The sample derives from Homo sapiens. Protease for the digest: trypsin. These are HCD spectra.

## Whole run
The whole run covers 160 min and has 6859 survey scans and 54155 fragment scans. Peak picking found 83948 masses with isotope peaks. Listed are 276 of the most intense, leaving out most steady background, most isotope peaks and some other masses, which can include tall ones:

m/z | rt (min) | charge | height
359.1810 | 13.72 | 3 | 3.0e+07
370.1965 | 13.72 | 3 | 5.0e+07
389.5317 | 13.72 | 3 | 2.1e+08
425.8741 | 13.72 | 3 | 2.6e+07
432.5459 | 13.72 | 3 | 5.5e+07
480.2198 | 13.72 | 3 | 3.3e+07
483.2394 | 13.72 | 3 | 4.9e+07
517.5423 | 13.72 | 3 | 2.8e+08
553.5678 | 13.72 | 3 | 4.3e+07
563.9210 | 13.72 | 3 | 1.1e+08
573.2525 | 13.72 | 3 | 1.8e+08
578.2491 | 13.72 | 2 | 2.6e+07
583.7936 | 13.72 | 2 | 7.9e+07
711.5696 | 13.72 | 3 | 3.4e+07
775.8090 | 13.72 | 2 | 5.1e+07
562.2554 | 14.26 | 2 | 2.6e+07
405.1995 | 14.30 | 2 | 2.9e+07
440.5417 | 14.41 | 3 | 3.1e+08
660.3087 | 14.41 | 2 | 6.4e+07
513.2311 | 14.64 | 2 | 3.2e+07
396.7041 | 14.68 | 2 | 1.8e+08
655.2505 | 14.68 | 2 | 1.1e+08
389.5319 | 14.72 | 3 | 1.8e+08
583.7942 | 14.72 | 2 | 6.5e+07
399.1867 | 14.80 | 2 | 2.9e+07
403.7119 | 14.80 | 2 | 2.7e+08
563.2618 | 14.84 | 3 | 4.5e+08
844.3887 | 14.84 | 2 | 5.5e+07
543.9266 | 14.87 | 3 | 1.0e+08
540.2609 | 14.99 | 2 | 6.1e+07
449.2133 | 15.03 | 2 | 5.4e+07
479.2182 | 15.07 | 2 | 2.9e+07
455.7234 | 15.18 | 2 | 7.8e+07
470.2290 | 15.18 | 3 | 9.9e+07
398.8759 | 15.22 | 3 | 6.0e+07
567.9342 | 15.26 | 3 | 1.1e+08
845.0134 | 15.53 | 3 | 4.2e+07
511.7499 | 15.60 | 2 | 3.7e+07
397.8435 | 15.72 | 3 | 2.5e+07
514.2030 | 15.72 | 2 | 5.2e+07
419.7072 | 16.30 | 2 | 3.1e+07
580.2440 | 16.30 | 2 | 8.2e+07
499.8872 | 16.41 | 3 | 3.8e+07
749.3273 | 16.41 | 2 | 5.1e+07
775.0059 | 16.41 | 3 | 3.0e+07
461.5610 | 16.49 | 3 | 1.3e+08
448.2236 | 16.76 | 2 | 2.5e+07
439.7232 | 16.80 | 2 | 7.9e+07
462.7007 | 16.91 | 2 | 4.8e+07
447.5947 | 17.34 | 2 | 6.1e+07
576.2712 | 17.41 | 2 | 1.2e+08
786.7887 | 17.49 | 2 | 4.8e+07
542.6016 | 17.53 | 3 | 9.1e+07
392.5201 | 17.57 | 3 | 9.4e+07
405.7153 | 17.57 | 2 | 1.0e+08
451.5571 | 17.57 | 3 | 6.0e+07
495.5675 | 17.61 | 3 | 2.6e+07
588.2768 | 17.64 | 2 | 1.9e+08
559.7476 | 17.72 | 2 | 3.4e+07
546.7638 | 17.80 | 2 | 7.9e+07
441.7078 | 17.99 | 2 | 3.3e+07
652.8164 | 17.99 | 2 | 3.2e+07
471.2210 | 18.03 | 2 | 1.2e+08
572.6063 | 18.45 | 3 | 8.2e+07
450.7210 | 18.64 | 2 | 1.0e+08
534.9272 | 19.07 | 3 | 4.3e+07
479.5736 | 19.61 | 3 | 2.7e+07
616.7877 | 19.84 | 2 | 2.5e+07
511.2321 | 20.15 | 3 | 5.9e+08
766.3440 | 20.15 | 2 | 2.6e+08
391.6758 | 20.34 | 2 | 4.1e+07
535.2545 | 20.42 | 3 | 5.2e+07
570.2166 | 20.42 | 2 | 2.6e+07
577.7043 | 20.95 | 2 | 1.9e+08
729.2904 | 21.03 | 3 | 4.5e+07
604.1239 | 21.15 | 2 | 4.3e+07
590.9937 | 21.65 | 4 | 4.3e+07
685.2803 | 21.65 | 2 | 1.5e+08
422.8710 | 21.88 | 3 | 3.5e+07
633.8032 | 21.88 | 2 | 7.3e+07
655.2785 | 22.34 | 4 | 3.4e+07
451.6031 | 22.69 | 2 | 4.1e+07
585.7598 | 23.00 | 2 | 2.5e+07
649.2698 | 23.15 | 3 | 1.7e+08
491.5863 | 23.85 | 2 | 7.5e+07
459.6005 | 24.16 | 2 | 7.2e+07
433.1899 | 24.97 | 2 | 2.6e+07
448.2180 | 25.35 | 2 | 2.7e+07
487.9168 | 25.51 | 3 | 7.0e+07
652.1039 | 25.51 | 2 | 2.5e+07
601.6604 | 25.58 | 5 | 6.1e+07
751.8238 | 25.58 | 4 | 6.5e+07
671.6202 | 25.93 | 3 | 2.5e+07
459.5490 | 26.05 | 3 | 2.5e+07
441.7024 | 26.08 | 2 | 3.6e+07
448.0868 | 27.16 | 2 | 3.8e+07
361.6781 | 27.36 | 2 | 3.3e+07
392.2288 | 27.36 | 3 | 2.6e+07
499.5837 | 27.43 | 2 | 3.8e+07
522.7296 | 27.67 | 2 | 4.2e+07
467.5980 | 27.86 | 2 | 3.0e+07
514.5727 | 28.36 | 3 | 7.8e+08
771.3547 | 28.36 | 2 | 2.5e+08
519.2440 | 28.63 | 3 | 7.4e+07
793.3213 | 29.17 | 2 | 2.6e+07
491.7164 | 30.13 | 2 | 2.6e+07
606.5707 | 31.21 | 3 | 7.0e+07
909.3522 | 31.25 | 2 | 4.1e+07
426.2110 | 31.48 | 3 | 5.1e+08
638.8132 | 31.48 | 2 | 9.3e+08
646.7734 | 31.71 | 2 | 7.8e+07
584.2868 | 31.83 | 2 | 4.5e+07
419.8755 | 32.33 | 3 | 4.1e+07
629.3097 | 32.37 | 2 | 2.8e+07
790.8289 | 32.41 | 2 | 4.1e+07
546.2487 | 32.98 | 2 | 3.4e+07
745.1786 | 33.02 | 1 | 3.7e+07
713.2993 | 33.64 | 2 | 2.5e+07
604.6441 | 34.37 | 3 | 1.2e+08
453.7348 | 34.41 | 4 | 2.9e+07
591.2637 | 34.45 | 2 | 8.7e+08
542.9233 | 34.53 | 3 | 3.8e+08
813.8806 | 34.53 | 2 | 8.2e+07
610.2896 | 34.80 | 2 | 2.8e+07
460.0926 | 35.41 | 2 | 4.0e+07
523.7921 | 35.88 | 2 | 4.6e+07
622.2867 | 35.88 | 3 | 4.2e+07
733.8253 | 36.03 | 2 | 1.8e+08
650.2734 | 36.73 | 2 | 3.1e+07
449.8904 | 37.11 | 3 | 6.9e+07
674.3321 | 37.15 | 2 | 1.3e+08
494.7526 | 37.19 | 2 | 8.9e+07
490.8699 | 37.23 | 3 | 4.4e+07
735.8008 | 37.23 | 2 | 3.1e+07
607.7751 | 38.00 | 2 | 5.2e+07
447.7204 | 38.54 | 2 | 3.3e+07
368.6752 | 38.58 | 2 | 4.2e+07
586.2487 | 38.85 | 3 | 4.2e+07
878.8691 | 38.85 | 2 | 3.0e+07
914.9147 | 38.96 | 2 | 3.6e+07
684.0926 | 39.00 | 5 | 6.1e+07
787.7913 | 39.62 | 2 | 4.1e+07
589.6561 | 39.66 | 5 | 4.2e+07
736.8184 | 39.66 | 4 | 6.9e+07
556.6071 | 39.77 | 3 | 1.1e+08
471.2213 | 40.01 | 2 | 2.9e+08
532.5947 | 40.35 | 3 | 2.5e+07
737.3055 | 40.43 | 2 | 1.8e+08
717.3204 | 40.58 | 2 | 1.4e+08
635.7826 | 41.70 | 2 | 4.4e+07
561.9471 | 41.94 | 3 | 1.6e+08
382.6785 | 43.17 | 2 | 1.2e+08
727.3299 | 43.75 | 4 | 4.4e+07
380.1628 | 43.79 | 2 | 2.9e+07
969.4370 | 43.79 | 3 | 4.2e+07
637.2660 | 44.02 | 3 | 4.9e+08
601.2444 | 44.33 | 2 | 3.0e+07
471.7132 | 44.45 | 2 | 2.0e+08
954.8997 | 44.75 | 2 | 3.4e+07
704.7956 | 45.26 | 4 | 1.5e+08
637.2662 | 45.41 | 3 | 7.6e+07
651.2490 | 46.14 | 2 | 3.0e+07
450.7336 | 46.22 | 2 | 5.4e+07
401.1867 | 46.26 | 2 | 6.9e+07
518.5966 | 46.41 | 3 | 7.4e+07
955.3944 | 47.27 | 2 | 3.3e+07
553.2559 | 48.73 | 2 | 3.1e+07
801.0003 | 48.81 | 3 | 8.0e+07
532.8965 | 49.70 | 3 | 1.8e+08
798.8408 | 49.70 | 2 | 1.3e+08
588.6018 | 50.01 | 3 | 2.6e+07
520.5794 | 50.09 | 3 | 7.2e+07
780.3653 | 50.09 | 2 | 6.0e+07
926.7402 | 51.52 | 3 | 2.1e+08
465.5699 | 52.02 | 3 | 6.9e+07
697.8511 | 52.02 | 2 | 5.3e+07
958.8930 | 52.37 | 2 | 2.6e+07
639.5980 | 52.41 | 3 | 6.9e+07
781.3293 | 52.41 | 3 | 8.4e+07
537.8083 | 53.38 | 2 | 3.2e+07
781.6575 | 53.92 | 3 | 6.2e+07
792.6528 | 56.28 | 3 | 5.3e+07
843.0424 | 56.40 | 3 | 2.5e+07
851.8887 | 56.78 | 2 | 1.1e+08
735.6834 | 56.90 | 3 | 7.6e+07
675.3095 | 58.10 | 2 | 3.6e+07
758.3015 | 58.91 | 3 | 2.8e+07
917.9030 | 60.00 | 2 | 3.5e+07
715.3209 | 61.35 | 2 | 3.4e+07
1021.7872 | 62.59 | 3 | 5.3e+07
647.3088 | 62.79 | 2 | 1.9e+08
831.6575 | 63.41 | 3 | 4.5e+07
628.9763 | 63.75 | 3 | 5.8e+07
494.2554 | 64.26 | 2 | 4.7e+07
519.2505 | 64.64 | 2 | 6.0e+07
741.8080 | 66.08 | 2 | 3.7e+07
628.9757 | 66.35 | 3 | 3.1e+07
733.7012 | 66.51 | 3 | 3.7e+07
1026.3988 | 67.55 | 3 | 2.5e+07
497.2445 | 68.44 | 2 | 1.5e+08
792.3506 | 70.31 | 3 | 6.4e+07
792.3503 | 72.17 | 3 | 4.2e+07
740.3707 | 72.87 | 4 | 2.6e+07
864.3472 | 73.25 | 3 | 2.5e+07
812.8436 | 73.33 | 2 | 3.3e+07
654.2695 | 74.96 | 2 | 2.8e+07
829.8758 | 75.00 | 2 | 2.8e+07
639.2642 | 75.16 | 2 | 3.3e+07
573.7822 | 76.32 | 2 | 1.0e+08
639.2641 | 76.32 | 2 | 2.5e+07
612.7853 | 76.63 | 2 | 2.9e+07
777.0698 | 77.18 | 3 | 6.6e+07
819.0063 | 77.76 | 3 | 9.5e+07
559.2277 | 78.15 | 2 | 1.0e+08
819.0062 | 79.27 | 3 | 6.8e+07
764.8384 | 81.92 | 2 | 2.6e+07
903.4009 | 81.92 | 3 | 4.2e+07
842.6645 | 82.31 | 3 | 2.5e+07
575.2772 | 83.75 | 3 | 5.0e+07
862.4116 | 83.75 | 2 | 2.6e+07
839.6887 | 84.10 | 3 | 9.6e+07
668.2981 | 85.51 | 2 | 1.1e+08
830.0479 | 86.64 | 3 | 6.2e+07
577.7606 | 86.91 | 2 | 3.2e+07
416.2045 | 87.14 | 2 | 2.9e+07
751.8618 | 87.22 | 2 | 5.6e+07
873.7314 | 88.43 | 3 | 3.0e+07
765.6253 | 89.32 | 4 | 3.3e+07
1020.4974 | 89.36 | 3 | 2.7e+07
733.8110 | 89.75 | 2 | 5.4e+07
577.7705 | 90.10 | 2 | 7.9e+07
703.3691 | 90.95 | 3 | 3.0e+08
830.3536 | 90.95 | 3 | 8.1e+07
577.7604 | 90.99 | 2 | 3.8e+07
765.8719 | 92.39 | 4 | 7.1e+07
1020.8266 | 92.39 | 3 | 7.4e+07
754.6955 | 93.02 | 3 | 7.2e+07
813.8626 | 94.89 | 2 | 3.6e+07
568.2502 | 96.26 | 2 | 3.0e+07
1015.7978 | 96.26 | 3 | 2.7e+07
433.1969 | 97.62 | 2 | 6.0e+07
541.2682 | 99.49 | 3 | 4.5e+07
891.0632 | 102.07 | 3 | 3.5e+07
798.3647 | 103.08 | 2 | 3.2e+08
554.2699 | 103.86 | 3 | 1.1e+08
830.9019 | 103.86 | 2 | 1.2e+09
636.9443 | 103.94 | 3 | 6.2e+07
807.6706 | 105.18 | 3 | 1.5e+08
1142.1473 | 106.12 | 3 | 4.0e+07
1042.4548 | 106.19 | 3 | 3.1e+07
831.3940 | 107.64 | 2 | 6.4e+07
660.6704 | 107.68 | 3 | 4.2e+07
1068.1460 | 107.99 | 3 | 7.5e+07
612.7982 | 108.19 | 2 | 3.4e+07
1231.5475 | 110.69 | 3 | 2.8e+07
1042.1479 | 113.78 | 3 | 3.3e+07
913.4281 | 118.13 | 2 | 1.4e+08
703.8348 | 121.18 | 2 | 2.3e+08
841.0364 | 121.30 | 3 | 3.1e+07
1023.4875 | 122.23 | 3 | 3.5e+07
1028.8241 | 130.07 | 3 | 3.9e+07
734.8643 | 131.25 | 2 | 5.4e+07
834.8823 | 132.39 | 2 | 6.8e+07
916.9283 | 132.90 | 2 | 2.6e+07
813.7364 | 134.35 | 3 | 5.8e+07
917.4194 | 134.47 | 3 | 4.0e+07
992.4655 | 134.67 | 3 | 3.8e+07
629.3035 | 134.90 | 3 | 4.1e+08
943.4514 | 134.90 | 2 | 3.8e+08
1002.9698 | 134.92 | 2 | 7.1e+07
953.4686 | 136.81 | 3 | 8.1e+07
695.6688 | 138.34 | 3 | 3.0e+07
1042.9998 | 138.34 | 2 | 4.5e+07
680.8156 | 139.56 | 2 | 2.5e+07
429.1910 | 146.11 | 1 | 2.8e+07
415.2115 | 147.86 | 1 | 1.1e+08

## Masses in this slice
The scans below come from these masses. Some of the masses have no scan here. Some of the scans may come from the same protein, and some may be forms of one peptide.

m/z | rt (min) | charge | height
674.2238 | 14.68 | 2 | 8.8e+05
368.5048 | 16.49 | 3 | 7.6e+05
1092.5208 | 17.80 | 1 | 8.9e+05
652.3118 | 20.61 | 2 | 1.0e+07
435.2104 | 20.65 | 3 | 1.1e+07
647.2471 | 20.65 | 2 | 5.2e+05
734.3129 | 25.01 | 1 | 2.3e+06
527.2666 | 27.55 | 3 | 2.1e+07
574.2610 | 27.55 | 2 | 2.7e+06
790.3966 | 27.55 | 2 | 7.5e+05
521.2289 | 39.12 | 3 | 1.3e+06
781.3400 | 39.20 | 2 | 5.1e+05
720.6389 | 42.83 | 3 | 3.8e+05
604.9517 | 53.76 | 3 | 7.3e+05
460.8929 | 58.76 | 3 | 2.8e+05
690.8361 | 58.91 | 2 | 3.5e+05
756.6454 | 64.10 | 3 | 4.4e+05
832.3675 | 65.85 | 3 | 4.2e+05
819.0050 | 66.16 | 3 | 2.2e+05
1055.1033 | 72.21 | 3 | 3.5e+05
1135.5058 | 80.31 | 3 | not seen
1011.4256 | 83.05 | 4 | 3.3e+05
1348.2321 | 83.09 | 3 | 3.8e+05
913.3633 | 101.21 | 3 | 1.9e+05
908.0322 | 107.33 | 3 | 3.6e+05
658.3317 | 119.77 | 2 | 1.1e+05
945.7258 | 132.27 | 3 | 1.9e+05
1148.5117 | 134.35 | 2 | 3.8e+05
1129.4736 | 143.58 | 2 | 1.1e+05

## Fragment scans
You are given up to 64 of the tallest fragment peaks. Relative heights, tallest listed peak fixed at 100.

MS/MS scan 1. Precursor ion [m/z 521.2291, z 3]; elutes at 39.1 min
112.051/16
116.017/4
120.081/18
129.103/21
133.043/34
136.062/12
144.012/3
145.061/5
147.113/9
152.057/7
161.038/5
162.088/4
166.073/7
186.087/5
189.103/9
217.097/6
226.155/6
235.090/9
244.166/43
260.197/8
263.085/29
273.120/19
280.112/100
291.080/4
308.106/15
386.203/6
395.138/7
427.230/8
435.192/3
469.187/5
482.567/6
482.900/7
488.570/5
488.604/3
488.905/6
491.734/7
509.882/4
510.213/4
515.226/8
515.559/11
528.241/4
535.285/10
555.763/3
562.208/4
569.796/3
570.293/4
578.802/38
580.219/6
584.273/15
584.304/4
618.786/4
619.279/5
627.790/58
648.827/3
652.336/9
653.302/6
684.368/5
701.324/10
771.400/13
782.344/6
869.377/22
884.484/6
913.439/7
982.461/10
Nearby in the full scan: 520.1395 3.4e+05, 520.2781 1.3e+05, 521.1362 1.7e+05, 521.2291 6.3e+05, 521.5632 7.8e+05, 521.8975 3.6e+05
Fragment matches: y1 +K (147.113), y2 +P (244.166), y5 +KNS[+79.9663] (653.302), y6 +E (782.344), y7 +S (869.377), y7++ (435.192), y8 +L (982.461), y8++ (491.734), y9++ +Q (555.763), y10++ +G (584.273), y11++ +S (627.790), y12++ +F (701.324), b2 +C[+57.0215]F (308.106), b3 +S (395.138), b5 +GQ (580.219), y1-H2O (129.103), y2-H2O (226.155), y4-H3PO4 (427.230), y6-H3PO4 (684.368), y7-H3PO4 (771.400), y7-H3PO4++ (386.203), y8-H3PO4 (884.484), y10-H3PO4++ (535.285), y11-H3PO4++ (578.802), y11-H2O++ (618.786), y11-NH3++ (619.279), y12-H3PO4++ (652.336), b5-H2O (562.208), a1 (133.043), a2 (280.112), prec-H3PO4+++ (488.570), prec-H2O+++ (515.226), int(SG) (145.061), int(GQ) (186.087), int(SGQ) (273.120), F immonium (120.081), prec-H3PO4+++ M+1 (488.905), prec-H2O+++ M+1 (515.559)
Sequence: C[+57.0215]FSGQLSEKNS[+79.9663]PK [99%]
Protein: BTB/POZ domain-containing protein 8 (BTBD8, Q5XKL5)

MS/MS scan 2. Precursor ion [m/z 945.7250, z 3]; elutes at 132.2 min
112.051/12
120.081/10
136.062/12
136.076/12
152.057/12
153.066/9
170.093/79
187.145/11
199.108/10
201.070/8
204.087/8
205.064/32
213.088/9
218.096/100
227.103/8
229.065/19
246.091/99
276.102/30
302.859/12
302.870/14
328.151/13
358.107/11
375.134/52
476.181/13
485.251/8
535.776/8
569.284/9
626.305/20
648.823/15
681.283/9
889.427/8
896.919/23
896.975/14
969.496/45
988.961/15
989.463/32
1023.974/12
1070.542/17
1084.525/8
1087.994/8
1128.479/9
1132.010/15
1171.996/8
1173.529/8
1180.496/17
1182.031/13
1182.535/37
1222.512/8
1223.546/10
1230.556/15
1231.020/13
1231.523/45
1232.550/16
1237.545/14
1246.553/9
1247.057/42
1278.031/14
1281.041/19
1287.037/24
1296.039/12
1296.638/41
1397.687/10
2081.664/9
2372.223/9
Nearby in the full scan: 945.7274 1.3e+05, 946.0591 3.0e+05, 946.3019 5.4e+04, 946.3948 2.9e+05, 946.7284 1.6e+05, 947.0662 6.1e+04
Fragment matches: y4 (569.284), y5 +G (626.305), y8 +PFV (969.496), y8++ (485.251), y9 +T (1070.542), y9++ (535.776), y11 +PE (1296.638), y11++ (648.823), y12 +T (1397.687), y17++ (988.961), y20++ +SES[+79.9663] (1180.496), y21++ +T (1231.020), b2 +NM (246.091), b3 +E (375.134), b4 +T (476.181), y19-H3PO4++ (1087.994), y21-H3PO4++ (1182.031), y21-NH3++ (1222.512), y22-H3PO4++ (1246.553), y22-NH3++ (1287.037), b2-NH3 (229.065), b3-NH3 (358.107), a2 (218.096), int(TP) (199.108), int(PE) (227.103), int(ETP) (328.151), int(PESHET) (681.283), F immonium (120.081), y17++ M+1 (989.463)
Sequence: NMETSES[+79.9663]PESHETPETPFVGHWNL [90%]
Protein: BTB/POZ domain-containing protein 8 (BTBD8, Q5XKL5)

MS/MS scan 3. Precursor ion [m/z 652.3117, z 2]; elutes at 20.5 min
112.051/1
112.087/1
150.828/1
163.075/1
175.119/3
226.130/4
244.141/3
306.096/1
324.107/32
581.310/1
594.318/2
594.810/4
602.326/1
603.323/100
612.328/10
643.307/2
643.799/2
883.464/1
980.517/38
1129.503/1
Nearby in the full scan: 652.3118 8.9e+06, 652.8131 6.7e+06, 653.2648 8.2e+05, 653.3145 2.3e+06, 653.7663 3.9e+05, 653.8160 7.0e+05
Fragment matches: y1 +R (175.119), y5 (602.326), y8 +PPS (883.464), y9 +P (980.517), b2 +RS[+79.9663] (324.107), b10 (1129.503), b2-H3PO4 (226.130), b2-H2O (306.096), prec-H3PO4++ (603.323), prec-H2O++ (643.307), prec-NH3++ (643.799), R-NH3 immonium (112.087)
Sequence: RS[+79.9663]PPPSPTTQR [90%]
Protein: Dynamin-3 (DNM3, Q9UQ16)

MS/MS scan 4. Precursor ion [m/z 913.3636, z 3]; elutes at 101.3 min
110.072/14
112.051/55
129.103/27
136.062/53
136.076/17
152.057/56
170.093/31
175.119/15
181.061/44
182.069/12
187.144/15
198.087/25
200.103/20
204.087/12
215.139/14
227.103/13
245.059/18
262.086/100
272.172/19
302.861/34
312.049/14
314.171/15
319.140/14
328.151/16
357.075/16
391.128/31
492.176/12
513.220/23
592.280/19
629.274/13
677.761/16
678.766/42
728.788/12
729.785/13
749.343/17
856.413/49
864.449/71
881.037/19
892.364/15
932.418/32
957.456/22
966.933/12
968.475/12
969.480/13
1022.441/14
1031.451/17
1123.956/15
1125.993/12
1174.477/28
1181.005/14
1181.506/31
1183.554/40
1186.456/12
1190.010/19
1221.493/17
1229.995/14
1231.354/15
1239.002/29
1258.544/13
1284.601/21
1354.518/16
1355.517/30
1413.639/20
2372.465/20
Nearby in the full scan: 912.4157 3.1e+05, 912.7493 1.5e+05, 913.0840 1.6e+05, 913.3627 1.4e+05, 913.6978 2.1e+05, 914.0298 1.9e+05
Fragment matches: y2 +WN (319.140), y4 +GH (513.220), y7 +PFV (856.413), y8 +T (957.456), y10 +PE (1183.554), y10++ (592.280), y11 +T (1284.601), y12 +E (1413.639), y16++ (932.418), y19++ +SES[+79.9663] (1123.956), y20++ +T (1174.477), y21++ +E (1239.002), b2 +NM[+15.9949] (262.086), b3 +E (391.128), b4 +T (492.176), y17-H3PO4++ (966.933), y18-H3PO4++ (1031.451), y21-H3PO4++ (1190.010), y21-H2O++ (1229.995), b2-CH4SO (198.087), b2-NH3 (245.059), int(ETP) (328.151), H immonium (110.072)
Sequence: NM[+15.9949]ETSES[+79.9663]PESHETPETPFVGHWN [98%]
Protein: BTB/POZ domain-containing protein 8 (BTBD8, Q5XKL5)

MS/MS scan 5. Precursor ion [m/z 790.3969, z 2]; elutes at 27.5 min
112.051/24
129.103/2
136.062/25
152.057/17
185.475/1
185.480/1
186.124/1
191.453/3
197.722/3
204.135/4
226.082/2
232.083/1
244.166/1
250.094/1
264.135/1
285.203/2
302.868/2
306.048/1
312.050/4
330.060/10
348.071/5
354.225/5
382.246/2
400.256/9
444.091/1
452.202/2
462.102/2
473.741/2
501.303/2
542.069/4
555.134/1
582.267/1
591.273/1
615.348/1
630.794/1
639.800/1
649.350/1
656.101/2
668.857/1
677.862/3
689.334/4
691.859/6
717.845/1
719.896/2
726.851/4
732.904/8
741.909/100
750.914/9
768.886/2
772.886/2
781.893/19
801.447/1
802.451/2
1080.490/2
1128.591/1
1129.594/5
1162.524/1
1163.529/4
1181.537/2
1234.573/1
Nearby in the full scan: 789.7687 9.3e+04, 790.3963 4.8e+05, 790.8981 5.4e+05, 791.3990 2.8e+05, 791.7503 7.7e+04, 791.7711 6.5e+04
Fragment matches: y2 +GK (204.135), y4 +PV (400.256), y5 +T (501.303), y6 +N (615.348), y8 +SV (801.447), y11 +PTE (1128.591), b2 +KR (285.203), b3 +S[+79.9663] (452.202), y1-H2O (129.103), y2-H2O (186.124), y4-H2O (382.246), b3-H3PO4 (354.225), b10-H2O (1162.524)
Sequence: KRS[+79.9663]PTESVNTPVGK [99%]
Protein: MAP kinase-activating death domain protein (MADD, Q8WXG6)

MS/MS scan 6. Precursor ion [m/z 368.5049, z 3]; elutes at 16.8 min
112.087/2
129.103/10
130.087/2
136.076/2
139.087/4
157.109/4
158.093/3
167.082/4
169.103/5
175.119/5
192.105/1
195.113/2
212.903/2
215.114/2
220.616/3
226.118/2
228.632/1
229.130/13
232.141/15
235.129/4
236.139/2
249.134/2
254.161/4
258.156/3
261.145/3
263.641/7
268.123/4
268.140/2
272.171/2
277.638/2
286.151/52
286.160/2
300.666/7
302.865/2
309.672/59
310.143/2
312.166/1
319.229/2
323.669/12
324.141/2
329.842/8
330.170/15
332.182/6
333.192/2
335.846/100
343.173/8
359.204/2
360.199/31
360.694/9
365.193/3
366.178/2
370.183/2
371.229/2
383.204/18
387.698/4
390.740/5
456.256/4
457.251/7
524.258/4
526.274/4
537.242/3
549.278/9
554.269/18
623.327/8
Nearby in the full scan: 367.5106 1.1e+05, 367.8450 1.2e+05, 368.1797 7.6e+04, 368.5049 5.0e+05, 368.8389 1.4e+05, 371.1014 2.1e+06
Fragment matches: y1 +R (175.119), y2 +G (232.141), y3 +Q (360.199), y4 +P (457.251), y4++ (229.130), b2 +RE (286.151), b3 +P (383.204), b3++ (192.105), y1-H2O (157.109), y1-NH3 (158.093), y2-NH3 (215.114), y3-NH3 (343.173), y4-NH3++ (220.616), y5-H3PO4 (526.274), y5-H3PO4++ (263.641), y6-H3PO4 (623.327), y6-H3PO4++ (312.166), y7-H3PO4++ (360.694), b2-H2O (268.140), b3-H2O (365.193), b3-NH3 (366.178), b5-H3PO4 (549.278), b6-H3PO4++ (323.669), b7-H3PO4++ (387.698), a2 (258.156), prec-H3PO4+++ (335.846), int(PP) (195.113), int(PQ) (226.118), R-NH3 immonium (112.087)
Sequence: REPPS[+79.9663]PQGR [99%]
Protein: MAP kinase-activating death domain protein (MADD, Q8WXG6)

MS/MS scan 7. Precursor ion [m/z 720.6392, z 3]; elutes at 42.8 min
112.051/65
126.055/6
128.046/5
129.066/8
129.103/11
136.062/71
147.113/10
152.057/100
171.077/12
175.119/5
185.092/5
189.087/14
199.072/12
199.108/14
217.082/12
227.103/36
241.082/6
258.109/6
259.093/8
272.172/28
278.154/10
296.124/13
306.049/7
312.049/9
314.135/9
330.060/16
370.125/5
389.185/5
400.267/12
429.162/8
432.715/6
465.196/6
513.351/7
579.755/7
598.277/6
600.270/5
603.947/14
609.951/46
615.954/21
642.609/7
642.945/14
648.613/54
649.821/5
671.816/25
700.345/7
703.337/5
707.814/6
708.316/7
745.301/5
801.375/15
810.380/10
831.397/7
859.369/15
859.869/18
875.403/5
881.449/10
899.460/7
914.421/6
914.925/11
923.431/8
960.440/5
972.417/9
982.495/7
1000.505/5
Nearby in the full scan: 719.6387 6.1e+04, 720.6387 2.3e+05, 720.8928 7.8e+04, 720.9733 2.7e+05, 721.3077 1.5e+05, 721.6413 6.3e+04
Fragment matches: y1 +R (175.119), y2 +P (272.172), y3 +K (400.267), y4 +I (513.351), y10++ (600.270), y13++ +GSA (707.814), y16++ +SDT (859.369), y18++ +PE (972.417), y18+++ (648.613), b2 +ES (217.082), b3 +P (314.135), y8-H3PO4 (899.460), y9-H3PO4 (1000.505), y16-H3PO4++ (810.380), y18-H3PO4++ (923.431), b2-H2O (199.072), b3-H2O (296.124), a2 (189.087), y13++ M+1 (708.316), y16++ M+1 (859.869)
Sequence: ESPESDTGSATTS[+79.9663]SDDIKPR [45%]; or ESPESDTGSATTSS[+79.9663]DDIKPR [45%]; or ESPESDTGSATT[+79.9663]SSDDIKPR [5%]
Too few site-determining ions to place the modification firmly.
Protein: BTB/POZ domain-containing protein 8 (BTBD8, Q5XKL5)

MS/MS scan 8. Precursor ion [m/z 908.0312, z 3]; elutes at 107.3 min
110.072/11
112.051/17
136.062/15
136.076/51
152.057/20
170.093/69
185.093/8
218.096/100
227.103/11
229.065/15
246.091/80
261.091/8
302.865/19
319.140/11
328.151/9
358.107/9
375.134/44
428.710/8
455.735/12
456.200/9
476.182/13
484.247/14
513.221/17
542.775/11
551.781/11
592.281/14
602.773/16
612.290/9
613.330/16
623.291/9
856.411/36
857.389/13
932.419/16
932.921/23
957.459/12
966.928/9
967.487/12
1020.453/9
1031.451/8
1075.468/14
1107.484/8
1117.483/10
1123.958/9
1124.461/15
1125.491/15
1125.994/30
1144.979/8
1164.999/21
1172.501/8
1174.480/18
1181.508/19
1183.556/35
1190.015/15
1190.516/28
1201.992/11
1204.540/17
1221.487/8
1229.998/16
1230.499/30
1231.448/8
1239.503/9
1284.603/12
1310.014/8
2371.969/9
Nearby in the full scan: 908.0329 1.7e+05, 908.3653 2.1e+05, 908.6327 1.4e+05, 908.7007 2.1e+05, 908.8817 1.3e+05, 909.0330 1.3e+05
Compared with scan 4, the neutral mass is about 16.00 Da lighter. Shared peaks include scan 4's y7, y8, y10, y10++, y11, y16++, y19++ and y20++. Shifted by that mass: that scan's b2 to 246.091, b3 to 375.134, b4 to 476.182.
Fragment matches: y2 +WN (319.140), y3 +H (456.200), y4 +G (513.221), y5 +V (612.290), y7 +PF (856.411), y7++ (428.710), y8 +T (957.459), y10 +PE (1183.556), y10++ (592.281), y11 +T (1284.603), y16++ (932.419), y19++ +SES[+79.9663] (1123.958), y20++ +T (1174.480), b2 +NM (246.091), b3 +E (375.134), b4 +T (476.182), y17-H3PO4++ (966.928), y18-H3PO4++ (1031.451), y20-H3PO4++ (1125.491), y21-H3PO4++ (1190.015), y21-H2O++ (1229.998), y21-NH3++ (1230.499), b2-NH3 (229.065), b3-NH3 (358.107), a2 (218.096), int(PE) (227.103), int(ME) (261.091), int(ETP) (328.151), H immonium (110.072), y16++ M+1 (932.921), y19++ M+1 (1124.461), y20-H3PO4++ M+1 (1125.994), y21-H3PO4++ M+1 (1190.516)
Sequence: NMETSES[+79.9663]PESHETPETPFVGHWN [98%]
Protein: BTB/POZ domain-containing protein 8 (BTBD8, Q5XKL5)

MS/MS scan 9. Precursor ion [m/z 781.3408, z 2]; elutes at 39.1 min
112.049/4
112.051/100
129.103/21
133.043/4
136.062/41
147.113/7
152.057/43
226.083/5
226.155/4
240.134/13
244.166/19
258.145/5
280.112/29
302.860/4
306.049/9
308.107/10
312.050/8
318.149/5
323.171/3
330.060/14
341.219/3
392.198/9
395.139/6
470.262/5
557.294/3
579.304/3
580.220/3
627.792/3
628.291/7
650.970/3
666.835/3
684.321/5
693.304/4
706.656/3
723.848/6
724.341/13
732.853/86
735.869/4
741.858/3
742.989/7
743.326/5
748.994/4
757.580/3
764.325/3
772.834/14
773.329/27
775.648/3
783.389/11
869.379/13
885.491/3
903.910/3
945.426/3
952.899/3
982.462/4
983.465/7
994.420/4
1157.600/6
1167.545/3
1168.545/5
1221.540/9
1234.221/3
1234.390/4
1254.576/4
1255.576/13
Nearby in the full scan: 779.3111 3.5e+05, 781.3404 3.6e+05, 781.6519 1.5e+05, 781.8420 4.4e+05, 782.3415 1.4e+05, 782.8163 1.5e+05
Same neutral mass as scan 1, in a different charge state and at about the same time. Shared peaks include scan 1's b2, b3, b5, y1, y2, y7, y8 and y11++.
Fragment matches: y1 +K (147.113), y2 +P (244.166), y7 (869.379), y8 +L (982.462), y10 +GQ (1167.545), y11 +S (1254.576), y11++ (627.792), b2 +C[+57.0215]F (308.107), b3 +S (395.139), b5 +GQ (580.220), b6 +L (693.304), y1-H2O (129.103), y2-H2O (226.155), a1 (133.043), a2 (280.112), prec-NH3++ (772.834)
Sequence: C[+57.0215]FSGQLSEKNS[+79.9663]PK [95%]
Protein: BTB/POZ domain-containing protein 8 (BTBD8, Q5XKL5)

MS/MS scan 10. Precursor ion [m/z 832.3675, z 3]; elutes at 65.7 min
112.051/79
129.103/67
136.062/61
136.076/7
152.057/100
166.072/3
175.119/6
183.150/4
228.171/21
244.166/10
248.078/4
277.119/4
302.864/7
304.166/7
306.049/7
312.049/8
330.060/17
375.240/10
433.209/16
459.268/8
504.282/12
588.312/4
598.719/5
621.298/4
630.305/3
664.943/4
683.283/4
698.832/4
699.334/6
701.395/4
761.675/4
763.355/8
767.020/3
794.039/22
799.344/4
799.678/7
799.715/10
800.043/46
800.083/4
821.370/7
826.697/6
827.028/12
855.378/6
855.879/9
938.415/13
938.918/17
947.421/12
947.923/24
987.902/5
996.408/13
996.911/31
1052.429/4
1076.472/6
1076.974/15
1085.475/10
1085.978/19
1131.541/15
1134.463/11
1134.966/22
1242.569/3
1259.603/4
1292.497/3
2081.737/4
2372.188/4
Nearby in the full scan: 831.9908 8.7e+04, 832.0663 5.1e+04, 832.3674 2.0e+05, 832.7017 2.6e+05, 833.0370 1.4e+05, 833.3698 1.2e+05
Fragment matches: y1 +R (175.119), y4 +GIN (459.268), y5 +E (588.312), y6 +I (701.395), y11 (1131.541), y12 +Q (1259.603), y12++ (630.305), y13++ +H (698.832), y14++ +E (763.355), y18++ (996.408), y20++ +FE (1134.463), y21+++ +K (799.344), b2 +VK (228.171), b3 +F (375.240), b4 +E (504.282), y12-NH3 (1242.569), y12-H2O++ (621.298), y18-H3PO4++ (947.421), y18-NH3++ (987.902), y20-H3PO4++ (1085.475), prec-H3PO4+++ (799.715), prec-NH3+++ (826.697), y13++ M+1 (699.334), y21+++ M+1 (799.678), prec-NH3+++ M+1 (827.028), y18-H3PO4++ M+1 (947.923), y20-H3PO4++ M+1 (1085.978), y20++ M+1 (1134.966)
Sequence: VKFEPS[+79.9663]SDEHQGGSNDIEGINR [55%]; or VKFEPSS[+79.9663]DEHQGGSNDIEGINR [45%]
Too few site-determining ions to place the modification firmly.
Protein: Transmembrane protein 132B (TMEM132B, Q14DG7)

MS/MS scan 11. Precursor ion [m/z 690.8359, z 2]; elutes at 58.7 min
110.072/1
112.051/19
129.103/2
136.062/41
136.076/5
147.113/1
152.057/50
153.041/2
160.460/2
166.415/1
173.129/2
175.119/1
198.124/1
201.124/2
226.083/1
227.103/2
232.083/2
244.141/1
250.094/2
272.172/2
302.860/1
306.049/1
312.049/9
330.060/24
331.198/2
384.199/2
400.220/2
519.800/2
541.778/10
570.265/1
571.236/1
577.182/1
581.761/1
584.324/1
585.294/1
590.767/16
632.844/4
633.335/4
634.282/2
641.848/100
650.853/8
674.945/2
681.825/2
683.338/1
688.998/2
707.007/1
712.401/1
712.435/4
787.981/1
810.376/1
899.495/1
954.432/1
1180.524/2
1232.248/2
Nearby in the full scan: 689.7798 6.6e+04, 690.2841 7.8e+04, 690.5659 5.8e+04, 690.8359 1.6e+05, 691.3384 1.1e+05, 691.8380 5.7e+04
Fragment matches: y1 +R (175.119), y2 +P (272.172), y8 (899.495), b2 +RS (244.141), b4-H3PO4 (384.199), b6-H3PO4 (570.265), prec-H3PO4++ (641.848), prec-H2O++ (681.825)
Sequence: RSAS[+79.9663]ADNLTLPR [85%]
Protein: Cyclin-Y (CCNY, Q8ND76)

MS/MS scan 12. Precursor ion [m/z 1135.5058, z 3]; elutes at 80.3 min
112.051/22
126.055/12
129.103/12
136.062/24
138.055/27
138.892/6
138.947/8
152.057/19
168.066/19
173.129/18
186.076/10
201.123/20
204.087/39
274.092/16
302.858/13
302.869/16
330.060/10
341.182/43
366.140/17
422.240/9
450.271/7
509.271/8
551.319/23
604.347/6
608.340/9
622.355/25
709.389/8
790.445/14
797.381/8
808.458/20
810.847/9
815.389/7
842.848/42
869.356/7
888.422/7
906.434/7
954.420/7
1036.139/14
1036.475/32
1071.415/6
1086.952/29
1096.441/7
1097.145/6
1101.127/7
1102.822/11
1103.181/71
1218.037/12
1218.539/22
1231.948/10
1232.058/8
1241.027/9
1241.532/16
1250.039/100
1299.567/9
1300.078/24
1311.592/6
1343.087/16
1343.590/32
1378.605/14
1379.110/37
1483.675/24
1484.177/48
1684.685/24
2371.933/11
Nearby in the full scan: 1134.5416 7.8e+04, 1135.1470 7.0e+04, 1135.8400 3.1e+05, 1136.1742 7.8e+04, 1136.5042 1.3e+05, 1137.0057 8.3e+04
Fragment matches: y7 (869.356), y9 +SD (1071.415), y15 (1684.685), y15++ (842.848), y24++ (1250.039), y25++ +V (1299.567), y26++ +S (1343.087), y27++ +A (1378.605), y29++ +PI (1483.675), b2 +TV (201.123), b9 (906.434), y1-H2O (129.103), y15-CH4SO++ (810.847), y24-CH4SO++ (1218.037), y24-H2O++ (1241.027), y24-NH3++ (1241.532), b4-H3PO4 (341.182), b6-H3PO4 (551.319), b7-H3PO4 (622.355), b8-H3PO4 (709.389), b9-H3PO4 (808.458), b9-H2O (888.422), a2 (173.129), y24-CH4SO++ M+1 (1218.539), y25++ M+1 (1300.078), y26++ M+1 (1343.590), y27++ M+1 (1379.110), y29++ M+1 (1484.177)
Sequence: TVGT[+79.9663]PIASVPGSTNTGTVPGSEKDSDSM[+15.9949]ETEEK [85%]
Protein: 26S proteasome non-ATPase regulatory subunit 1 (PSMD1, Q99460)

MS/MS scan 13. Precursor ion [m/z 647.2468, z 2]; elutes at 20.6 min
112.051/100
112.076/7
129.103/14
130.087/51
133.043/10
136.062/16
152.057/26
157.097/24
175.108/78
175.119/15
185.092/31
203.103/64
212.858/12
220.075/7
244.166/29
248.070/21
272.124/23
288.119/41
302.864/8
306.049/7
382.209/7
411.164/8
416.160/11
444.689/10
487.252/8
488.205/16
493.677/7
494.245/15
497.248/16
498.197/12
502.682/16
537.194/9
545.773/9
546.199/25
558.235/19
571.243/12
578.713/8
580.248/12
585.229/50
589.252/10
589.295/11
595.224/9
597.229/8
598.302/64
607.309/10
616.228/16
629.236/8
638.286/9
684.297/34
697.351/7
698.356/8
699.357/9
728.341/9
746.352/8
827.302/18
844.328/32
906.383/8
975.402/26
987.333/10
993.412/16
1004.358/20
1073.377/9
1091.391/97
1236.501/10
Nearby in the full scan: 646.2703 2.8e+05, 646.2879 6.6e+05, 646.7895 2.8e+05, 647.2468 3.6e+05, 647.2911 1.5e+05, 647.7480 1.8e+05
Fragment matches: y2 +PK (244.166), y3 +S[+79.9663] (411.164), y4 +S (498.197), y5 +S (585.229), y6 +V (684.297), y7 +C[+57.0215] (844.328), y8 +C[+57.0215] (1004.358), y8++ (502.682), y9 +S (1091.391), y9++ (546.199), b2 +TT (203.103), y1-H2O (129.103), y1-NH3 (130.087), y5-H3PO4 (487.252), y7-H3PO4 (746.352), y7-NH3 (827.302), y8-H3PO4 (906.383), y8-NH3 (987.333), y8-H2O++ (493.677), y9-H3PO4 (993.412), y9-H2O (1073.377), y9-H2O++ (537.194), b2-H2O (185.092), b3-H2O (272.124), a2 (175.108), int(SC[+57.0215]-CO) (220.075), int(SC[+57.0215]) (248.070), C(cam) immonium (133.043)
Sequence: TTSC[+57.0215]C[+57.0215]VSSS[+79.9663]PK [98%]
Protein: Cyclin-Y (CCNY, Q8ND76)

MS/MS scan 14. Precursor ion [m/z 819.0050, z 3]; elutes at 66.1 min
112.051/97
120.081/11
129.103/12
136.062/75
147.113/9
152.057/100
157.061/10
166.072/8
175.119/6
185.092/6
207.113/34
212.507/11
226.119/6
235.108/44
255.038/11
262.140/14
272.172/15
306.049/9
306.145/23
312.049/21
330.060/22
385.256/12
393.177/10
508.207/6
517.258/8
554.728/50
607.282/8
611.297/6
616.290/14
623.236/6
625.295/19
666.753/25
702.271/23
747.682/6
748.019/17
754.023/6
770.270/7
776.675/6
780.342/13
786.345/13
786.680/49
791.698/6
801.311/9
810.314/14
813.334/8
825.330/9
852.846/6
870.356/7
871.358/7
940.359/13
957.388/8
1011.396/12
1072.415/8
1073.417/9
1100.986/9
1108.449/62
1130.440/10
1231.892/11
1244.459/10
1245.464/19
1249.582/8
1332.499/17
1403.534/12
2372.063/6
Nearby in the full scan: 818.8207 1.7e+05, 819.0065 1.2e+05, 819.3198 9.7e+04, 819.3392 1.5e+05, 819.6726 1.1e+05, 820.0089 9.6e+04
Fragment matches: y1 +K (147.113), y2 +D (262.140), y4 +MD (508.207), y7 +STE (825.330), y8 +D (940.359), y9 +A (1011.396), y10 +P (1108.449), y10++ (554.728), y21++ (1100.986), b2 +SS[+79.9663] (255.038), y1-H2O (129.103), b2-H3PO4 (157.061), b11-H3PO4++ (517.258), b13-H3PO4 (1249.582), b13-H3PO4++ (625.295), prec-H3PO4+++ (786.345), prec-NH3+++ (813.334)
Sequence: SS[+79.9663]PSTVIHGANSEPADSTEMDDK [65%]; or S[+79.9663]SPSTVIHGANSEPADSTEMDDK [25%]
Too few site-determining ions to place the modification firmly.
Protein: MAP kinase-activating death domain protein (MADD, Q8WXG6)

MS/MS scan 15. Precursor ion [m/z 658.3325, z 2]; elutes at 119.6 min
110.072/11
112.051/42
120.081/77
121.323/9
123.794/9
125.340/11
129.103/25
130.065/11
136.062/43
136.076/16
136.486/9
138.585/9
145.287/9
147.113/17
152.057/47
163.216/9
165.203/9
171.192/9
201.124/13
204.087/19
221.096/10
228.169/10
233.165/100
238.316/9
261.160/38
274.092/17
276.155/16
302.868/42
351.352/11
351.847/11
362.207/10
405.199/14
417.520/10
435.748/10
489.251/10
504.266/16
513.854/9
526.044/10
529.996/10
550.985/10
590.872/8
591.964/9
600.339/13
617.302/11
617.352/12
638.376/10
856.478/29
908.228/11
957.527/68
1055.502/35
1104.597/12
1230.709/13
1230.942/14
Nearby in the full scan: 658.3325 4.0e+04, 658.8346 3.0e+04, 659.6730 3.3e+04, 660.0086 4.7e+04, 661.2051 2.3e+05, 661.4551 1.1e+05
Fragment matches: y1 +K (147.113), y2 +E (276.155), y3 +E (405.199), y4 +V (504.266), y5 +L (617.352), y9 (1055.502), b2 +IF (261.160), b3 +T (362.207), y1-H2O (129.103), y8-H3PO4 (856.478), y9-H3PO4 (957.527), y10-H3PO4 (1104.597), a2 (233.165), F immonium (120.081)
Sequence: IFTGS[+79.9663]LLVEEK [99%]
Protein: MAP kinase-activating death domain protein (MADD, Q8WXG6)

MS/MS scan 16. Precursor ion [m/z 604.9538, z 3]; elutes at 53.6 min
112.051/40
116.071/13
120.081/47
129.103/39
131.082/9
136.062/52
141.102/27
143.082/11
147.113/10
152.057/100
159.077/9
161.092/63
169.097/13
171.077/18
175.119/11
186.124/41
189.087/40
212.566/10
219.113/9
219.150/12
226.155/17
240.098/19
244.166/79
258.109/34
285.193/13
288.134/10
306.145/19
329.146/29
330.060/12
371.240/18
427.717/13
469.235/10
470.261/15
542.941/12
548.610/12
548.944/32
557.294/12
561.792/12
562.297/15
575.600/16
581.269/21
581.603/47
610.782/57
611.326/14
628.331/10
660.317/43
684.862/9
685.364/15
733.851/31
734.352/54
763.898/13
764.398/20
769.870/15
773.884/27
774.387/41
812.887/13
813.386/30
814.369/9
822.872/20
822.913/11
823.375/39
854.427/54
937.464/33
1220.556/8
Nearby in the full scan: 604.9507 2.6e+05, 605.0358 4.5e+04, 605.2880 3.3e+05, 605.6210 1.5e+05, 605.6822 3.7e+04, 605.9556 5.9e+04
Fragment matches: y1 +K (147.113), y2 +P (244.166), y4 +PE (470.261), y5 +S (557.294), y6 +A (628.331), y8 +PE (854.427), y8++ (427.717), y11 +GKT[+79.9663] (1220.556), y11++ (610.782), y12++ +V (660.317), y13++ +F (733.851), y15++ +SA (812.887), b2 +TS (189.087), y1-H2O (129.103), y2-H2O (226.155), y9-H3PO4 (937.464), y9-H3PO4++ (469.235), y11-H3PO4++ (561.792), y12-H3PO4++ (611.326), y13-H3PO4++ (684.862), y15-H3PO4++ (763.898), b2-H2O (171.077), b3-H2O (258.109), b4-H2O (329.146), a2 (161.092), int(SA-CO) (131.082), int(SA) (159.077), int(GK) (186.124), int(AF) (219.113), int(VGK) (285.193), int(SAF-H2O) (288.134), int(SAF) (306.145), F immonium (120.081), y11-H3PO4++ M+1 (562.297), y13++ M+1 (734.352), y15-H3PO4++ M+1 (764.398)
Sequence: TSSAFVGKT[+79.9663]PEASPEPK [99%]
Protein: 26S proteasome non-ATPase regulatory subunit 1 (PSMD1, Q99460)

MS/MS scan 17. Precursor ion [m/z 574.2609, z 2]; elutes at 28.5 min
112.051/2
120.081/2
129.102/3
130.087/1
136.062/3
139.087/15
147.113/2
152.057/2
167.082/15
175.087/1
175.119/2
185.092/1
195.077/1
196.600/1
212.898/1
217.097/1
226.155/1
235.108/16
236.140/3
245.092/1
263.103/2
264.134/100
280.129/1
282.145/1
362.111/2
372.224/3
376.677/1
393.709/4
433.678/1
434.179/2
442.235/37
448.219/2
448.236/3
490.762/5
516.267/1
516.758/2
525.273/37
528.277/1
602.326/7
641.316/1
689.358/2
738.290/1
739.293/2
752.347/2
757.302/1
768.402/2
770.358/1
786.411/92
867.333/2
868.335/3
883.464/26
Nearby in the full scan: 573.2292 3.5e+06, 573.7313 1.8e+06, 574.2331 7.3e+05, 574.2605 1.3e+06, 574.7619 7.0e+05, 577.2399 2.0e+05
Compared with scan 3, the neutral mass is about 156.10 Da lighter. Recurring here: scan 3's y1, y5 and y8.
Fragment matches: y1 +R (175.119), y5 (602.326), y6 +S (689.358), y7 +P (786.411), y7++ (393.709), y8 +P (883.464), y8++ (442.235), y9++ +P (490.762), b3 +S[+79.9663]PP (362.111), y7-H2O (768.402), b2-H3PO4 (167.082), b3-H3PO4 (264.134), b5-H3PO4 (448.219), prec-H3PO4++ (525.273), int(PS) (185.092), int(PPS) (282.145)
Sequence: S[+79.9663]PPPSPTTQR [99%]
Protein: Dynamin-3 (DNM3, Q9UQ16)

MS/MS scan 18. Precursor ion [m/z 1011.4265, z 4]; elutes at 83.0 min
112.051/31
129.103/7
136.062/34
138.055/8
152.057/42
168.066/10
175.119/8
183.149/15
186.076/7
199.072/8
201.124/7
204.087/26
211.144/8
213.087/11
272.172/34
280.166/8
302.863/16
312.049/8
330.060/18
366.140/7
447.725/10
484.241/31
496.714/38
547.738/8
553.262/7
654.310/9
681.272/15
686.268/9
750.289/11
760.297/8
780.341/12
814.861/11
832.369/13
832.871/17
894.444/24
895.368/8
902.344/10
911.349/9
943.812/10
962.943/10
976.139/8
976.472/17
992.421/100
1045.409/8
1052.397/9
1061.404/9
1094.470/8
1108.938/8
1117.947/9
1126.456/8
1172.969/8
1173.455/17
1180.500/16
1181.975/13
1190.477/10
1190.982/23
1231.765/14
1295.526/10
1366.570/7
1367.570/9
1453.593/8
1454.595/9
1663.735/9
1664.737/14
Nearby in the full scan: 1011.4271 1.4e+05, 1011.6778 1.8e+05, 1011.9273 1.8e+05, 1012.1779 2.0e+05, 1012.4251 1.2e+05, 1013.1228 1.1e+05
Fragment matches: y1 +R (175.119), y2 +P (272.172), y5 +NQS[+79.9663] (681.272), y6 +V (780.341), y7 +D (895.368), y8 +P (992.421), y8++ (496.714), y10 +ST (1180.500), y11 +D (1295.526), y12 +A (1366.570), y13 +S (1453.593), y15 +PL (1663.735), y15++ (832.369), b11 (1173.455), b23++ (1126.456), b24++ +Q (1190.477), y8-H3PO4 (894.444), y8-H3PO4++ (447.725), b4-H2O++ (204.087), b15-H2O++ (750.289), b24-NH3++ (1181.975), int(PL-CO) (183.149), int(SL) (201.124), int(PL) (211.144), int(PD) (213.087), int(PLSAD) (484.241), y15++ M+1 (832.871), b24++ M+1 (1190.982), y12 M+1 (1367.570), y13 M+1 (1454.595), y15 M+1 (1664.737)
Sequence: EGTHATC[+57.0215]ASEEGGTESSESGSSLQPLSADSTPDVNQS[+79.9663]PR [90%]
Protein: MAP kinase-activating death domain protein (MADD, Q8WXG6)

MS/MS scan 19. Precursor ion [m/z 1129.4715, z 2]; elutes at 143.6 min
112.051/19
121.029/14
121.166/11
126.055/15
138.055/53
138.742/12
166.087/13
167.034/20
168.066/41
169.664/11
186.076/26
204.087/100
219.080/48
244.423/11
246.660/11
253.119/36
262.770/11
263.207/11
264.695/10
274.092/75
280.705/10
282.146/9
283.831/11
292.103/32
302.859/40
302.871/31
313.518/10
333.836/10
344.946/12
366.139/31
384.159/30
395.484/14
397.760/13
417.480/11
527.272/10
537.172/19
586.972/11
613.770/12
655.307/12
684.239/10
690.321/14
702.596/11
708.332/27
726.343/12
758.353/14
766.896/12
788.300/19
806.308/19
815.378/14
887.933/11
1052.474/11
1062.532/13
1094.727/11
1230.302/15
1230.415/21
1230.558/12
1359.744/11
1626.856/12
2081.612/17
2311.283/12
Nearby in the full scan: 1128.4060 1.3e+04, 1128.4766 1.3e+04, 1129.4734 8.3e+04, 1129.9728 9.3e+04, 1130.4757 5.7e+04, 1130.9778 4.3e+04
Fragment matches: y1 +F (166.087), y2 +S (253.119), y3 +M (384.159), y7 (758.353), y8 +G (815.378), b5 (537.172), b8-H3PO4 (726.343), b8-H2O (806.308)
Sequence: ASS[+79.9663]PNSTVSNTSTEGFGGIMSF [65%]; or AS[+79.9663]SPNSTVSNTSTEGFGGIMSF [15%]; or ASSPNS[+79.9663]TVSNTSTEGFGGIMSF [5%]
Too few site-determining ions to place the modification firmly.
Protein: MAP kinase-activating death domain protein (MADD, Q8WXG6)

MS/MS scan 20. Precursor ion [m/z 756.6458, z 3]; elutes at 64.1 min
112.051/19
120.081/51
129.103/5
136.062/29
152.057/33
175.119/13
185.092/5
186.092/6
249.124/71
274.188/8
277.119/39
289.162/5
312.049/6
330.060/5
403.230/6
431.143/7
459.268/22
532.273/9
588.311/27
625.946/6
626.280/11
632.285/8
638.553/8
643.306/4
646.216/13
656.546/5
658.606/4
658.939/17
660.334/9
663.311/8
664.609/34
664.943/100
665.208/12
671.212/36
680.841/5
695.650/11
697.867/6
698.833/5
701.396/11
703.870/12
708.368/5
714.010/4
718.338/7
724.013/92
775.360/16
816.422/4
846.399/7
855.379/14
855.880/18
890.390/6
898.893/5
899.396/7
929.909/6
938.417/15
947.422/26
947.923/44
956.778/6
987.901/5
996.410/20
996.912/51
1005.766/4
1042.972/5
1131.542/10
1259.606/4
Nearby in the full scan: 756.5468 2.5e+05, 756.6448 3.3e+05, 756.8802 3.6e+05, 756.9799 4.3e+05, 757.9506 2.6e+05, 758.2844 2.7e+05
Fragment matches: y1 +R (175.119), y2 +N (289.162), y4 +GI (459.268), y5 +E (588.311), y6 +I (701.396), y7 +D (816.422), y11 (1131.542), y12 +Q (1259.606), y13++ +H (698.833), y18++ (996.410), y18+++ (664.609), b2 +FE (277.119), y16-H3PO4++ (855.379), y17-H3PO4++ (898.893), y18-H3PO4++ (947.422), y18-NH3++ (987.901), a2 (249.124), F immonium (120.081), y16-H3PO4++ M+1 (855.880), y17-H3PO4++ M+1 (899.396), y18-H3PO4++ M+1 (947.923)
Sequence: FEPSS[+79.9663]DEHQGGSNDIEGINR [95%]
Protein: Transmembrane protein 132B (TMEM132B, Q14DG7)

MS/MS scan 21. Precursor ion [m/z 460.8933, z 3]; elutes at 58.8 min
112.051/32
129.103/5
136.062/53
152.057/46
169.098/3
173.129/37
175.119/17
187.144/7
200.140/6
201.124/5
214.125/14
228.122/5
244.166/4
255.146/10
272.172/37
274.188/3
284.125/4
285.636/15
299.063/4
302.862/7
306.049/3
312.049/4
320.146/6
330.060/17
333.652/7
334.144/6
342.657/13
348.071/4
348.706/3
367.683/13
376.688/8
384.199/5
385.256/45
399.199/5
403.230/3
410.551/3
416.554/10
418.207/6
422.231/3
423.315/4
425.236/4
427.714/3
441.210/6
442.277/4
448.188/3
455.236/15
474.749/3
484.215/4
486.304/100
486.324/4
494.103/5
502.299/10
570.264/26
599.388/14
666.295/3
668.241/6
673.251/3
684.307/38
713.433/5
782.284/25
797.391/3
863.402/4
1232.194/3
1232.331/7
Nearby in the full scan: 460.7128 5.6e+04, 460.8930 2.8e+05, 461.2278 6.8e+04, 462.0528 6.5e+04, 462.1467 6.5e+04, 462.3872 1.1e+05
Fragment matches: y1 +R (175.119), y2 +P (272.172), y3 +L (385.256), y4 +T (486.304), y5 +L (599.388), y6 +N (713.433), b6 (668.241), b7 +N (782.284), b8++ +L (448.188), y2-NH3 (255.146), y6-NH3++ (348.706), b4-H3PO4 (384.199), b5-H3PO4 (455.236), b5-H3PO4++ (228.122), b6-H3PO4 (570.264), b6-H3PO4++ (285.636), b7-H3PO4 (684.307), b7-H3PO4++ (342.657), b8-H3PO4 (797.391), b8-H3PO4++ (399.199)
Sequence: RSAS[+79.9663]ADNLTLPR [65%]; or RS[+79.9663]ASADNLTLPR [35%]
Too few site-determining ions to place the modification firmly.
Protein: Cyclin-Y (CCNY, Q8ND76)

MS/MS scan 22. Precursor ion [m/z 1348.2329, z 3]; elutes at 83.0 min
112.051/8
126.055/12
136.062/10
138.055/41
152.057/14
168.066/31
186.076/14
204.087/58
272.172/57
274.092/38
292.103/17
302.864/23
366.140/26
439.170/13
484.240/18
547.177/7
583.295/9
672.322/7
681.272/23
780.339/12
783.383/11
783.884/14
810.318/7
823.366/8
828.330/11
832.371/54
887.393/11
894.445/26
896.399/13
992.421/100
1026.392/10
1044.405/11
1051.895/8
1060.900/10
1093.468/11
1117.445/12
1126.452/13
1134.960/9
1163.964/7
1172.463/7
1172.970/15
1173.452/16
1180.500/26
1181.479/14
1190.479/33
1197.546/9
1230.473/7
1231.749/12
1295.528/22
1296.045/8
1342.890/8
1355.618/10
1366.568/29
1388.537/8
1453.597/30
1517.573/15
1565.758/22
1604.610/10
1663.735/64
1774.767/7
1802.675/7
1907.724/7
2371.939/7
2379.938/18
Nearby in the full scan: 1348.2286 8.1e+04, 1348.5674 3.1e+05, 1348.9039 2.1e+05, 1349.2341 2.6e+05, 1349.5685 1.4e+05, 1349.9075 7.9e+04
The same neutral mass as scan 18, at another charge and at about the same time. Shared peaks include scan 18's y6, y8, y10, y11, y12, y13, y15 and y15++.
Fragment matches: y2 +PR (272.172), y3 +S[+79.9663] (439.170), y5 +NQ (681.272), y6 +V (780.339), y8 +PD (992.421), y9 +T (1093.468), y10 +S (1180.500), y11 +D (1295.528), y12 +A (1366.568), y13 +S (1453.597), y15 +PL (1663.735), y15++ (832.371), y16++ +Q (896.399), b8 (828.330), b10 +SE (1044.405), b11 +E (1173.452), b12 +G (1230.473), b14 +GT (1388.537), b15 +E (1517.573), b16 +S (1604.610), b19 +SES (1907.724), b21++ +GS (1026.392), b23++ +SL (1126.452), b24 +Q (2379.938), b24++ (1190.479), y5-H3PO4 (583.295), y8-H3PO4 (894.445), y11-H3PO4 (1197.546), y13-H3PO4 (1355.618), y15-H3PO4 (1565.758), y15-H3PO4++ (783.383), y15-H2O++ (823.366), y16-NH3 (1774.767), y16-H2O++ (887.393), b4-H2O++ (204.087), b8-H2O (810.318), b18-H2O (1802.675), b22-H2O++ (1060.900), b23-H2O++ (1117.445), b24-H2O++ (1181.479), int(PLSAD) (484.240), y15-H3PO4++ M+1 (783.884)
Sequence: EGTHATC[+57.0215]ASEEGGTESSESGSSLQPLSADSTPDVNQS[+79.9663]PR [99%]
Protein: MAP kinase-activating death domain protein (MADD, Q8WXG6)

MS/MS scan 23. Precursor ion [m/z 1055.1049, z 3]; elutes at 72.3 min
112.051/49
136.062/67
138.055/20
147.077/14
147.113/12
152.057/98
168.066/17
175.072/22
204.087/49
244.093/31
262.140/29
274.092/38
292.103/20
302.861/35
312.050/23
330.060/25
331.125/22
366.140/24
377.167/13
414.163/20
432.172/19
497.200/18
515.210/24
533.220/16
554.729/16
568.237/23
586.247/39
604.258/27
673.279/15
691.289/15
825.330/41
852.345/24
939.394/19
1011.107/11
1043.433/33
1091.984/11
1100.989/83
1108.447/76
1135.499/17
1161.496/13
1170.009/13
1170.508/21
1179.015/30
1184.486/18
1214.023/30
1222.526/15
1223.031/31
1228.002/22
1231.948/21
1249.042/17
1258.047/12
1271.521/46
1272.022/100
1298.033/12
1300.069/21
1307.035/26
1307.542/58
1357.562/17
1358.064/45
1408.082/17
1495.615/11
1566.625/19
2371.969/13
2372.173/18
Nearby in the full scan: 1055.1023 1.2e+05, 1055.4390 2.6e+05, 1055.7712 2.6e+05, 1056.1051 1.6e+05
Fragment matches: y1 +K (147.113), y2 +D (262.140), y3 +D (377.167), y7 (825.330), y10 +PAD (1108.447), y10++ (554.729), y15 (1566.625), y16++ +H (852.345), y21++ (1100.989), y22++ +S[+79.9663] (1184.486), y23++ +S (1228.002), y24++ +S (1271.521), y25++ +A (1307.035), y26++ +T (1357.562), y27++ +T (1408.082), b2 +SS (175.072), y9-H2O++ (497.200), y21-H2O++ (1091.984), y22-H3PO4++ (1135.499), y23-H3PO4++ (1179.015), y24-H3PO4++ (1222.526), y25-H3PO4++ (1258.047), y25-H2O++ (1298.033), b3-H2O (244.093), b4-H2O (331.125), b5-H2O (432.172), b6-H2O (533.220), b7-H2O (604.258), b8-H2O (691.289), a2 (147.077), y24-H3PO4++ M+1 (1223.031), y24++ M+1 (1272.022), y25++ M+1 (1307.542), y26++ M+1 (1358.064)
Sequence: SSSSTTASSS[+79.9663]PSTVIHGANSEPADSTEMDDK [80%]; or SSSSTTASSSPS[+79.9663]TVIHGANSEPADSTEMDDK [15%]; or SSSSTTASSSPST[+79.9663]VIHGANSEPADSTEMDDK [5%]
Too few site-determining ions to place the modification firmly.
Protein: MAP kinase-activating death domain protein (MADD, Q8WXG6)

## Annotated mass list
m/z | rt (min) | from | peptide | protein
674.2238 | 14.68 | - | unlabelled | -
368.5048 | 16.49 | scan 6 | REPPS[+79.9663]PQGR | MADD
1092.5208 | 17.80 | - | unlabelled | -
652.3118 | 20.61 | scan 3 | RS[+79.9663]PPPSPTTQR | DNM3
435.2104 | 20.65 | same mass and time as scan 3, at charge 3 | RS[+79.9663]PPPSPTTQR | DNM3
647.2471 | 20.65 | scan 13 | TTSC[+57.0215]C[+57.0215]VSSS[+79.9663]PK | CCNY
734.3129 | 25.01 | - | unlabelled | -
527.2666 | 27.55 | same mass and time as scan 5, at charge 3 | KRS[+79.9663]PTESVNTPVGK | MADD
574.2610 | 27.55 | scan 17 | S[+79.9663]PPPSPTTQR | DNM3
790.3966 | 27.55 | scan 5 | KRS[+79.9663]PTESVNTPVGK | MADD
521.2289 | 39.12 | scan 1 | C[+57.0215]FSGQLSEKNS[+79.9663]PK | BTBD8
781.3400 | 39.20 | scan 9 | C[+57.0215]FSGQLSEKNS[+79.9663]PK | BTBD8
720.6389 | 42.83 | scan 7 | ESPESDTGSATTS[+79.9663]SDDIKPR (site uncertain) | BTBD8
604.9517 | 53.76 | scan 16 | TSSAFVGKT[+79.9663]PEASPEPK | PSMD1
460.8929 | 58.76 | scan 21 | RSAS[+79.9663]ADNLTLPR (site uncertain) | CCNY
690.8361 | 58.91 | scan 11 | RSAS[+79.9663]ADNLTLPR | CCNY
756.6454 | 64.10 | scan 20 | FEPSS[+79.9663]DEHQGGSNDIEGINR | TMEM132B
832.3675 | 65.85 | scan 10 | VKFEPS[+79.9663]SDEHQGGSNDIEGINR (site uncertain) | TMEM132B
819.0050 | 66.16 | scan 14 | SS[+79.9663]PSTVIHGANSEPADSTEMDDK (site uncertain) | MADD
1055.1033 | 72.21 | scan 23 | SSSSTTASSS[+79.9663]PSTVIHGANSEPADSTEMDDK (site uncertain) | MADD
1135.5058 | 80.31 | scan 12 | TVGT[+79.9663]PIASVPGSTNTGTVPGSEKDSDSM[+15.9949]ETEEK | PSMD1
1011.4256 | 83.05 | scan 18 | EGTHATC[+57.0215]ASEEGGTESSESGSSLQPLSADSTPDVNQS[+79.9663]PR | MADD
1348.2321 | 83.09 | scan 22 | EGTHATC[+57.0215]ASEEGGTESSESGSSLQPLSADSTPDVNQS[+79.9663]PR | MADD
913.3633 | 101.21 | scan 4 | NM[+15.9949]ETSES[+79.9663]PESHETPETPFVGHWN | BTBD8
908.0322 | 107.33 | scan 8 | NMETSES[+79.9663]PESHETPETPFVGHWN | BTBD8
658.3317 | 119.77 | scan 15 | IFTGS[+79.9663]LLVEEK | MADD
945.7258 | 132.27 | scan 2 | NMETSES[+79.9663]PESHETPETPFVGHWNL | BTBD8
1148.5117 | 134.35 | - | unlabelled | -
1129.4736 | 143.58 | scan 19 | ASS[+79.9663]PNSTVSNTSTEGFGGIMSF (site uncertain) | MADD

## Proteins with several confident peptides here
- Scans 1, 2, 4, 7, 8 and 9: 4 peptides of BTB/POZ domain-containing protein 8 (BTBD8, Q5XKL5). These scans cover residues 1201-1237 and 1246-1265 of its 1792 residues.
- Scans 3 and 17: 2 peptides of Dynamin-3 (DNM3, Q9UQ16). These scans cover residues 768-778 of its 869 residues.
- Scans 5, 6, 14, 15, 18, 19, 22 and 23: 7 peptides of MAP kinase-activating death domain protein (MADD, Q8WXG6). These scans cover residues 120-158, 226-236, 700-730, 828-849, 926-934 and 1057-1070 of its 1647 residues.
- Scans 10 and 20: 2 peptides of Transmembrane protein 132B (TMEM132B, Q14DG7). These scans cover residues 787-808 of its 1078 residues.
- Scans 11, 13 and 21: 2 peptides of Cyclin-Y (CCNY, Q8ND76). These scans cover residues 4-14 and 323-334 of its 341 residues.
- Scans 12 and 16: 2 peptides of 26S proteasome non-ATPase regulatory subunit 1 (PSMD1, Q99460). These scans cover residues 270-319 of its 953 residues.